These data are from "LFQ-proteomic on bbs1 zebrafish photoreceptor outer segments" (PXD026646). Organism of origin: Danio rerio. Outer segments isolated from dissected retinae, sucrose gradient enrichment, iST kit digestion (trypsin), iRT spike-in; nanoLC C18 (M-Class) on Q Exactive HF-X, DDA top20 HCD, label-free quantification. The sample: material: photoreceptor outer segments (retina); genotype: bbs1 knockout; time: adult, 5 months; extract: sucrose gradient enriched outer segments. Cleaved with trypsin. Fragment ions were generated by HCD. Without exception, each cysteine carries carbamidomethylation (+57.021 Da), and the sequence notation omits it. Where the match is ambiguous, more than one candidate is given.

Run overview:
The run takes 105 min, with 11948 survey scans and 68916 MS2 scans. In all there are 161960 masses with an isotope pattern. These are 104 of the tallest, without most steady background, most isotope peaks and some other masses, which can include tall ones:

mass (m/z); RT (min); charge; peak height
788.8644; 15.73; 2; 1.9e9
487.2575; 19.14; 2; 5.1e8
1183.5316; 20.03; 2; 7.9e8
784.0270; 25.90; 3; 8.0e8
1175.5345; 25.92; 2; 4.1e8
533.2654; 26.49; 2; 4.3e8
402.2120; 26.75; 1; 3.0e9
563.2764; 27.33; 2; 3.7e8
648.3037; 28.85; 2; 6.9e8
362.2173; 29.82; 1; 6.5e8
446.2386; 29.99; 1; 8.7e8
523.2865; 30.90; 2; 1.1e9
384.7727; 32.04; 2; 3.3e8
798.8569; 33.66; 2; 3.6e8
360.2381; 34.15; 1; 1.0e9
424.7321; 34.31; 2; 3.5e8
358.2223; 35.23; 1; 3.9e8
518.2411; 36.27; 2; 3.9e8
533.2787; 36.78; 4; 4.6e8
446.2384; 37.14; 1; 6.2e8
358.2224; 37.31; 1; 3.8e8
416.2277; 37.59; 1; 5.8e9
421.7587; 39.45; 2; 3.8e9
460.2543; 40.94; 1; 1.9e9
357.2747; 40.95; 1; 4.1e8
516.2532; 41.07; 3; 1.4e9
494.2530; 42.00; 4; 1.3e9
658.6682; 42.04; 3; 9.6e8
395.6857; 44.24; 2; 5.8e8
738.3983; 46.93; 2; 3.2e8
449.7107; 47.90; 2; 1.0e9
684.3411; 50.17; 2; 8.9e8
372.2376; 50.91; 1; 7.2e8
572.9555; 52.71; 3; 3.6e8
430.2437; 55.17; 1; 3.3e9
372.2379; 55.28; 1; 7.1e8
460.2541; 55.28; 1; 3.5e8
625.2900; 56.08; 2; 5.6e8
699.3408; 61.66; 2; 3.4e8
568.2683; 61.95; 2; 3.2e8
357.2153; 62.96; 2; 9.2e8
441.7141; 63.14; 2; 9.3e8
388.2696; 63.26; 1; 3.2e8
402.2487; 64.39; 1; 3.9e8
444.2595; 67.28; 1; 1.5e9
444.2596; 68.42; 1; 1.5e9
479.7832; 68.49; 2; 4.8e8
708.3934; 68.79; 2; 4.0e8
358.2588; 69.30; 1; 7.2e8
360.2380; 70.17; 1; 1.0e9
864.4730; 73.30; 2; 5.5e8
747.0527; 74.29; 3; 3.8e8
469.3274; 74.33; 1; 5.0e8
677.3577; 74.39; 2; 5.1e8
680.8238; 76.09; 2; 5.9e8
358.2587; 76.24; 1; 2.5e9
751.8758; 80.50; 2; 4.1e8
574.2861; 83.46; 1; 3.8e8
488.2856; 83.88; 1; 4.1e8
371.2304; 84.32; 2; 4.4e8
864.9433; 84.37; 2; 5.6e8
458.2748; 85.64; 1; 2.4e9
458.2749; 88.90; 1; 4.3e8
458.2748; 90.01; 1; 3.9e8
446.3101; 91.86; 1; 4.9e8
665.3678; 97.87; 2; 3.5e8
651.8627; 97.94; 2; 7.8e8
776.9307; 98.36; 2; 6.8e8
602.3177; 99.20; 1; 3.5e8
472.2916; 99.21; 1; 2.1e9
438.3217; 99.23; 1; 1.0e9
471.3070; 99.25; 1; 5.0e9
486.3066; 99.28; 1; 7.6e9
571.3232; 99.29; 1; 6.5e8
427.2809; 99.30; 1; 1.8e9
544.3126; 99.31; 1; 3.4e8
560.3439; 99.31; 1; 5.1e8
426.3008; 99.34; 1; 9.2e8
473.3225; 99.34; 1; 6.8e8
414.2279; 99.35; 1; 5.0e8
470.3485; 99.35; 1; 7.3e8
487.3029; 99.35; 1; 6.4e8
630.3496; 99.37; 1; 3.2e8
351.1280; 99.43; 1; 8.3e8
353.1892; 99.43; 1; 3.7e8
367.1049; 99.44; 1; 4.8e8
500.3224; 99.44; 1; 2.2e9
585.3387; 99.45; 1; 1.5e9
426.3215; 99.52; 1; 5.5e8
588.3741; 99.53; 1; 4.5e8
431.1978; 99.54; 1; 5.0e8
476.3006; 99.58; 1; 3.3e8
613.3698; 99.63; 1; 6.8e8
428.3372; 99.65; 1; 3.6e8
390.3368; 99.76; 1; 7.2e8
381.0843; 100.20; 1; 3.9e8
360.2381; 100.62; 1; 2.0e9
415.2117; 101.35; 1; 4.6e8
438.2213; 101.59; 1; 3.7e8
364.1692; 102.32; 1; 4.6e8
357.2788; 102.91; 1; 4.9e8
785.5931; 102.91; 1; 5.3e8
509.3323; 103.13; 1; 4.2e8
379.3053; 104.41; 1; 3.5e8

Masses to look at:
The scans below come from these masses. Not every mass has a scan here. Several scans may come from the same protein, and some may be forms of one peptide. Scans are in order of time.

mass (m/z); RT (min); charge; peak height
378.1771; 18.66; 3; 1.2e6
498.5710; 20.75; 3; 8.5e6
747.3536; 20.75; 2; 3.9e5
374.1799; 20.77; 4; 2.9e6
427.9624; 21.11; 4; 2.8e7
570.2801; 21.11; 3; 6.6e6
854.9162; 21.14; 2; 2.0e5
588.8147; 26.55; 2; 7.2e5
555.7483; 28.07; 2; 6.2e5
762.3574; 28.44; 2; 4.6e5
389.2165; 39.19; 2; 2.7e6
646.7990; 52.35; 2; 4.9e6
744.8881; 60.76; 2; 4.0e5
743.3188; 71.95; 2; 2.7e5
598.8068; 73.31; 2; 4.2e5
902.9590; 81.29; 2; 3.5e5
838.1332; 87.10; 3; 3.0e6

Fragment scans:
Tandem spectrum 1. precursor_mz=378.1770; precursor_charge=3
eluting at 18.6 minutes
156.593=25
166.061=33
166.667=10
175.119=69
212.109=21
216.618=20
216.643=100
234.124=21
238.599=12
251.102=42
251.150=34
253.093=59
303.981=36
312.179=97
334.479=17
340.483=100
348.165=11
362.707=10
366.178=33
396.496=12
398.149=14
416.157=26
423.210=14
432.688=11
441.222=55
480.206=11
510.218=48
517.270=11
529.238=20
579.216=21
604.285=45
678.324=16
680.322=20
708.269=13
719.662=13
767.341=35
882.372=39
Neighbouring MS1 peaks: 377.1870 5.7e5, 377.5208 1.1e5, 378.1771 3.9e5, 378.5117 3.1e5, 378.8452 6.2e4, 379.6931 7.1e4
Matched peaks: y7³⁺ 340.483, y2 312.179, y1 175.119, HD internal 253.093, y3 441.222, y7²⁺ 510.218, y4 604.285, y6 882.372, y5 767.341, b2 251.150, b3 366.178, HDY internal 416.157, y2²⁺ 156.593, y3-H2O²⁺ 212.109, HDYY internal 579.216, b4 529.238, y3-H2O 423.210, b3-H2O 348.165, y6-H2O²⁺ 432.688
Candidate: IHDYYEHR
Estimated confidence: high, 99%
Also possible: none
Source protein: Potassium/sodium hyperpolarization-activated cyclic nucleotide-gated channel 1 isoform X1 (hcn1, A0AB32TAQ9)

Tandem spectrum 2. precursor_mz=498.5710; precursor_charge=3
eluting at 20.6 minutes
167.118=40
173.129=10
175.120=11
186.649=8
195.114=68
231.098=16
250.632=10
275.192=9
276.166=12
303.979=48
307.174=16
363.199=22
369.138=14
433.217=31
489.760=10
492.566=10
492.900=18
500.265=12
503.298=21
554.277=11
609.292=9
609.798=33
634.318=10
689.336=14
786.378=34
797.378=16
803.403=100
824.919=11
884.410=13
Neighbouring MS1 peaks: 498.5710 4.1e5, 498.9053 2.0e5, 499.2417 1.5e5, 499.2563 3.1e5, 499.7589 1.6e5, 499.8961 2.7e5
Matched peaks: y10-NH3²⁺ 609.798, y7²⁺ 433.217, y3 363.199, precursor-NH3³⁺ 492.900, a2 231.098, y5²⁺ 307.174, b3-H2O 369.138, y2 276.166, y4 500.265, y1 175.120, y9²⁺ 554.277, y8²⁺ 489.760, y4²⁺ 250.632, precursor-H2O³⁺ 492.566
Candidate: EEQELHDIHSTR
Estimated confidence: high, 99%
Also possible: none
Source protein: Neuronal membrane glycoprotein M6-a (gpm6ab, Q6DI17)

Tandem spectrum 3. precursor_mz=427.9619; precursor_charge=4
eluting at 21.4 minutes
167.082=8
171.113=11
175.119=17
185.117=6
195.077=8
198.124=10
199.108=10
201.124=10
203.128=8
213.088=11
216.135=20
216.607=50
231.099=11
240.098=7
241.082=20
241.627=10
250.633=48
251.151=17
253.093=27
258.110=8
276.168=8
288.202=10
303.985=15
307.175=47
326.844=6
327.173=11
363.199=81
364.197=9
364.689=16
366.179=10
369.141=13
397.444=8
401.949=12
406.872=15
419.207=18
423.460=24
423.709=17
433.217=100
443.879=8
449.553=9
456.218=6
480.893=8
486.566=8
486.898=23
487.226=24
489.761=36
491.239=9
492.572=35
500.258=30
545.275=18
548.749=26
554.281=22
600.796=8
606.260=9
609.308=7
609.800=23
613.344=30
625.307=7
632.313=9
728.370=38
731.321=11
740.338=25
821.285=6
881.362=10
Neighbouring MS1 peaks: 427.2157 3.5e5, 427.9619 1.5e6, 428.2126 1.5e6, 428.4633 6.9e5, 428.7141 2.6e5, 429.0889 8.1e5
Relative to scan 2, this peptide measures about 215.13 Da heavier. Recurring here: that scan's y2, y3, y4, y4²⁺, y5²⁺, y7²⁺, y8²⁺ and y9²⁺.
Matched peaks: y7²⁺ 433.217, y3 363.199, y4²⁺ 250.633, y5²⁺ 307.175, y6 728.370, y8²⁺ 489.761, y5 613.344, y4 500.258, HD internal 253.093, b9²⁺ 548.749, precursor-H2O⁴⁺ 423.460, y10-NH3²⁺ 609.800, y9²⁺ 554.281, b2 216.135, y9-H2O²⁺ 545.275, y1 175.119, precursor-NH3⁴⁺ 423.709, LH internal 251.151, y6²⁺ 364.689, b6 731.321, b2-H2O 198.124, LHD internal 366.179, b2-NH3 199.108, y4-H2O²⁺ 241.627, b11³⁺ 449.553, b8²⁺ 491.239, EQ internal 258.110, y2 276.168, EQ-H2O internal 240.098, y10-H2O²⁺ 609.308, y8³⁺ 326.844
Candidate: SKEEQELHDIHSTR
Estimated confidence: high, 99%
Also possible: none
Source protein: Neuronal membrane glycoprotein M6-a (gpm6ab, Q6DI17)

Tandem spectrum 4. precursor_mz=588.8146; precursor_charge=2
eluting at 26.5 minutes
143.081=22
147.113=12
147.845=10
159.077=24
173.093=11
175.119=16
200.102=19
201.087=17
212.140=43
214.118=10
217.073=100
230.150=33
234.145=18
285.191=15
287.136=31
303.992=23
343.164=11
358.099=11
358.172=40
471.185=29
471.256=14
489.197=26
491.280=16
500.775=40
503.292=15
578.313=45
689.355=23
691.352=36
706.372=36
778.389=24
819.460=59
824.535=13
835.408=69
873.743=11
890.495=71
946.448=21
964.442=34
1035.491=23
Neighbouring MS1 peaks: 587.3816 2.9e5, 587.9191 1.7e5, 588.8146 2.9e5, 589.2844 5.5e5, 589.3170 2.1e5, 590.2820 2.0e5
Matched peaks: y9 890.495, y8 819.460, y6 578.313, y10-H2O²⁺ 500.775, b4 358.172, y7 706.372, b3 287.136, b2 159.077, y7-NH3 689.355, AQ internal 200.102, y2 234.145, y5 491.280, b5 471.256, y1 147.113
Candidate: SAQALQSGSLSK
Estimated confidence: high, 99%
Also possible: none
Source protein: Potassium/sodium hyperpolarization-activated cyclic nucleotide-gated channel 1 isoform X1 (hcn1, A0AB32TAQ9)

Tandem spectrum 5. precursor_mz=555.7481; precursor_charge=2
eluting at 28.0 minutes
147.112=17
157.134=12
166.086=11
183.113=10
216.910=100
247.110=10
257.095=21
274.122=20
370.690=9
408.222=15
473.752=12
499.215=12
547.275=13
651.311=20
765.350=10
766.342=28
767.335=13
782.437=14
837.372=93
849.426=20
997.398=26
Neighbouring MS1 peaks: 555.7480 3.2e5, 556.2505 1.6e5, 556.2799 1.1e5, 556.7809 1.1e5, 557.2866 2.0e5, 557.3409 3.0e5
Matched peaks: y7 837.372, y6 766.342, y8 997.398, b2 274.122, y5 651.311, y1 147.112, y3 408.222, y8²⁺ 499.215
Candidate: LCADNENFK
Estimated confidence: high, 99%
Also possible: none
Source protein: Neuronal membrane glycoprotein M6-a (gpm6ab, Q6DI17)

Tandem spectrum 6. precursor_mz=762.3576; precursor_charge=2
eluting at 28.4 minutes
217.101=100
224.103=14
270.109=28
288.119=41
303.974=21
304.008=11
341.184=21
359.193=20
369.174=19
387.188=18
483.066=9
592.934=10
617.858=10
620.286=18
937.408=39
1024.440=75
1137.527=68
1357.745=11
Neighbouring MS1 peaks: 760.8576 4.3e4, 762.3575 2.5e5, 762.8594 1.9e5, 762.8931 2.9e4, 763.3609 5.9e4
Matched peaks: y9 1024.440, y10 1137.527, b3 288.119, y8 937.408, b3-H2O 270.109, a4 359.193, b4-H2O 369.174, y5 620.286, b4 387.188
Candidate: ESAVLSSTETEQDK
Estimated confidence: fairly high, 90%
Also possible: none
Source protein: Potassium/sodium hyperpolarization-activated cyclic nucleotide-gated channel 1 isoform X1 (hcn1, A0AB32TAQ9)

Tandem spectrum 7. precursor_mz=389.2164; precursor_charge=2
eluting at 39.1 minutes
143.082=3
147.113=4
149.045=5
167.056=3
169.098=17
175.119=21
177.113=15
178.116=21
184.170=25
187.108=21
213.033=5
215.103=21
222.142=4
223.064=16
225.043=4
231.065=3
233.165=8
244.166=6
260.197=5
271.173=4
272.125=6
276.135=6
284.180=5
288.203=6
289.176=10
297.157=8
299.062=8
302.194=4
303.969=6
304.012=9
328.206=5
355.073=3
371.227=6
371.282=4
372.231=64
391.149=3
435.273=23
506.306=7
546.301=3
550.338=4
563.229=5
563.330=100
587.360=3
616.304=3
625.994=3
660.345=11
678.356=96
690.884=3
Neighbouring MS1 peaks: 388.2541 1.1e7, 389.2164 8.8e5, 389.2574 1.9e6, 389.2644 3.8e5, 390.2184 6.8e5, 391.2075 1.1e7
Matched peaks: y5 563.330, y6 678.356, y3 435.273, a2 187.108, y1 175.119, b2 215.103, y6-H2O 660.345, y4 506.306, GAF internal 276.135, b3 272.125, y2 288.203, y5-NH3 546.301
Candidate: VDGAFLR
Estimated confidence: high, 99%
Also possible: none
Source protein: Cell adhesion molecule 3 isoform X1 (cadm3, A0AC58H5F7)

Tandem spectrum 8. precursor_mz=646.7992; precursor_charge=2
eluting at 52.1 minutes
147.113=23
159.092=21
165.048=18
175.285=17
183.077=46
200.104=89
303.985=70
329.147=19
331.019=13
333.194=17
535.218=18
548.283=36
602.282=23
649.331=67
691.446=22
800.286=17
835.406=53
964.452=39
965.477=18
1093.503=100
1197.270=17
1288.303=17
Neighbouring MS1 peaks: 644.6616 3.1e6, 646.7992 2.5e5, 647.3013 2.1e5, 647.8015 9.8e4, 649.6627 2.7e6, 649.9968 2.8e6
Matched peaks: y9 1093.503, b2 200.104, y6 649.331, y7 835.406, b2-NH3 183.077, y8 964.452, y5 548.283, y1 147.113, y10-H2O²⁺ 602.282, imm W 159.092, b3 329.147, y2 333.194
Candidate: AQEEWTSGAWK
Estimated confidence: high, 99%
Also possible: none
Source protein: Secretory carrier-associated membrane protein 5 (scamp5, Q6P0C7)

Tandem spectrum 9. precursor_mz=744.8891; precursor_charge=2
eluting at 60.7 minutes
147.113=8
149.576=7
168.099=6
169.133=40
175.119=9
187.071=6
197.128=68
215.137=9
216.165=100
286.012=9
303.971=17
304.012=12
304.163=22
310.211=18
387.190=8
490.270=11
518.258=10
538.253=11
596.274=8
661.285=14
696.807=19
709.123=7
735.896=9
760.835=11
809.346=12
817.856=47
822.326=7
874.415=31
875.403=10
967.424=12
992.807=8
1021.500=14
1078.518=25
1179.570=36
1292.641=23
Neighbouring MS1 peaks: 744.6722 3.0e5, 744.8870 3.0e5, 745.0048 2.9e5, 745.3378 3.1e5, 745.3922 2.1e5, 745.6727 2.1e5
Matched peaks: b2 197.128, a2 169.133, y12 1179.570, y9 874.415, y11 1078.518, y13 1292.641, b3 310.211, y10 1021.500, y5 518.258, IT internal 215.137, precursor-H2O²⁺ 735.896, y1 147.113, EG internal 187.071
Candidate: PVITGFEGAVQEGGK
Estimated confidence: high, 99%
Also possible: none
Source protein: Cell adhesion molecule 3 isoform X1 (cadm3, A0AC58H5F7)

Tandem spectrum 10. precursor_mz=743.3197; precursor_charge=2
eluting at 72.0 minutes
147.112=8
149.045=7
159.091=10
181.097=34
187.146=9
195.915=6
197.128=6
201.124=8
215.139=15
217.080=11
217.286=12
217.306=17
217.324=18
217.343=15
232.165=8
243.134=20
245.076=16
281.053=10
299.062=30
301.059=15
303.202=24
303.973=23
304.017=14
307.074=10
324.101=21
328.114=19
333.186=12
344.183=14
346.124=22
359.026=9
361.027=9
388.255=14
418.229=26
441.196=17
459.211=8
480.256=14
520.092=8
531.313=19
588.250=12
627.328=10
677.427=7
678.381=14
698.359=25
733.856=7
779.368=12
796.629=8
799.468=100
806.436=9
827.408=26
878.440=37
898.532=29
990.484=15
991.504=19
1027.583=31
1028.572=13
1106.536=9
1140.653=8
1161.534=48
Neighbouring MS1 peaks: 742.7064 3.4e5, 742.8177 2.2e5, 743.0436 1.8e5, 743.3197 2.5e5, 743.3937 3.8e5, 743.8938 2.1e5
Matched peaks: y10 1161.534, y7 827.408, y6 698.359, b2 324.101, y8 990.484, y4 480.256, y3 333.186, y5 627.328
Candidate: YCGNYEAFFSAR picked at isotope +1
Estimated confidence: high, 99%
Also possible: none
Source protein: SH3 domain-binding glutamic acid-rich-like protein (sh3bgrl, Q7T2A8)

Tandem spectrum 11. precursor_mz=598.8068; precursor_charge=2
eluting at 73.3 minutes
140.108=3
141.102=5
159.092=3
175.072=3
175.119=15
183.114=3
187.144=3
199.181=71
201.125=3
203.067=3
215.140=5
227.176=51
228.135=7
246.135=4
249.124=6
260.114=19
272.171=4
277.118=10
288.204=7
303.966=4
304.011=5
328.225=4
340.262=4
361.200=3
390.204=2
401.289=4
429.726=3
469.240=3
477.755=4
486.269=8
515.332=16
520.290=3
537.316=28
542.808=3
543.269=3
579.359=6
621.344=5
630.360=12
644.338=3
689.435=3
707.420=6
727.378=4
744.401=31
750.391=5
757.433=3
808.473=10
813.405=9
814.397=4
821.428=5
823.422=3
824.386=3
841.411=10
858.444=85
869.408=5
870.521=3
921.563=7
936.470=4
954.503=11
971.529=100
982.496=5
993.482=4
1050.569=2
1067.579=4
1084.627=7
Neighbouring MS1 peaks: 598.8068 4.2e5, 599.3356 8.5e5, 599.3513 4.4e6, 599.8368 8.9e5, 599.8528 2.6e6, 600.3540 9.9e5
Matched peaks: -
Candidate: unassigned

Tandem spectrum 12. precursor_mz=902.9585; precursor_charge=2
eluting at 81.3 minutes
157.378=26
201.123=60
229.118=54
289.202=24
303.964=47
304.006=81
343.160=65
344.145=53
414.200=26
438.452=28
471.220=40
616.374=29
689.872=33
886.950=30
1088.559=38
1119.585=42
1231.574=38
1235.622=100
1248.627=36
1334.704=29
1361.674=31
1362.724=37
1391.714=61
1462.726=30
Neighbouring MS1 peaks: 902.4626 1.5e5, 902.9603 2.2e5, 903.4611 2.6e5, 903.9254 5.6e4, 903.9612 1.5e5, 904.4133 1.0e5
Matched peaks: y10 1235.622, b3 343.160, y12 1391.714, a2 201.123, b2 229.118, b5 471.220, y9 1088.559, y13 1462.726, y5 616.374, y11 1334.704, b4 414.200
Candidate: DLNAGVFNTQENELLK
Estimated confidence: fairly high, 90%
Also possible: none
Source protein: Potassium/sodium hyperpolarization-activated cyclic nucleotide-gated channel 1 isoform X1 (hcn1, A0AB32TAQ9)

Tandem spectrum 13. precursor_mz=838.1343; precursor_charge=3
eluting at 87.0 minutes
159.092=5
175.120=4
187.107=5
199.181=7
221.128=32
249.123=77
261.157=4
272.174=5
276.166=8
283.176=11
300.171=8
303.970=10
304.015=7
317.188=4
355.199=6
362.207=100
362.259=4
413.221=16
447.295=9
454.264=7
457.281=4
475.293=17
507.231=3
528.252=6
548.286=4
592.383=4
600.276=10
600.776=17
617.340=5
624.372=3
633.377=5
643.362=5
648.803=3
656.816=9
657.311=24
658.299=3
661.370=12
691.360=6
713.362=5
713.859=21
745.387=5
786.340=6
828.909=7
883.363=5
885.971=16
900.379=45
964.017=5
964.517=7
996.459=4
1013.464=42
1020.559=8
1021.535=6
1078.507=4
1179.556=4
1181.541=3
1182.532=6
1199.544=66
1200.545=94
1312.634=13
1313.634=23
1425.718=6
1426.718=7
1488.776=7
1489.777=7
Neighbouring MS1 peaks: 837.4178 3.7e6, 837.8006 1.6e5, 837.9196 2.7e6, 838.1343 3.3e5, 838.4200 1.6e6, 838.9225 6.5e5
Matched peaks: y18²⁺ 885.971, y21²⁺ 1020.559, y15 M+1 1489.777, y15 1488.776, y20²⁺ M+1 964.517, b5-H2O 454.264, b4-H2O 355.199, y20²⁺ 964.017, y8 745.387, y2-NH3 187.107, y3 261.157, y11 1078.507, y12 1179.556, b7-H2O 624.372
Candidate: ATVTVLGVPGKPVITGFEGAVQEGGK picked at isotope +1
Estimated confidence: medium, 70%
Also possible: none
Source protein: Cell adhesion molecule 3 isoform X1 (cadm3, A0AC58H5F7), if the peptide is right

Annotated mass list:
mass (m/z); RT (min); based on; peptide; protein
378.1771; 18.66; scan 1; IHDYYEHR; hcn1
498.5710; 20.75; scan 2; EEQELHDIHSTR; gpm6ab
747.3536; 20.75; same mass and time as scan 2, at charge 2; EEQELHDIHSTR; gpm6ab
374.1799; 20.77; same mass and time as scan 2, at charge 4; EEQELHDIHSTR; gpm6ab
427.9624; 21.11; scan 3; SKEEQELHDIHSTR; gpm6ab
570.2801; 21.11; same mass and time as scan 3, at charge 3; SKEEQELHDIHSTR; gpm6ab
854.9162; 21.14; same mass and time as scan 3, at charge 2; SKEEQELHDIHSTR; gpm6ab
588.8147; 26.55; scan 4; SAQALQSGSLSK; hcn1
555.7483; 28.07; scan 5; LCADNENFK; gpm6ab
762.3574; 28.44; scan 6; ESAVLSSTETEQDK; hcn1
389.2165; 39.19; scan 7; VDGAFLR; cadm3
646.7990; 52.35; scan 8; AQEEWTSGAWK; scamp5
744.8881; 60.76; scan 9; PVITGFEGAVQEGGK; cadm3
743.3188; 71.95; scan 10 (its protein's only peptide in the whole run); YCGNYEAFFSAR picked at isotope +1; sh3bgrl (rests on one peptide)
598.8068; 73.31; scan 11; unlabelled; -
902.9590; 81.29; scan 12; DLNAGVFNTQENELLK; hcn1
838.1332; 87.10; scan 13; ATVTVLGVPGKPVITGFEGAVQEGGK picked at isotope +1 (uncertain); cadm3, if the peptide is right

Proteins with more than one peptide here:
- Scans 1, 4, 6 and 12: 4 peptides of Potassium/sodium hyperpolarization-activated cyclic nucleotide-gated channel 1 isoform X1 (hcn1, A0AB32TAQ9). These scans cover residues 408-415, 602-617, 799-810 and 905-918 of its 925 residues.
- Scans 2, 3 and 5: 3 peptides of Neuronal membrane glycoprotein M6-a (gpm6ab, Q6DI17). These scans cover residues 198-206 and 263-276 of its 285 residues.
- Scans 7 and 9: 2 peptides of Cell adhesion molecule 3 isoform X1 (cadm3, A0AC58H5F7). These scans cover residues 147-161 and 294-300 of its 536 residues. Scan 13 may belong here too.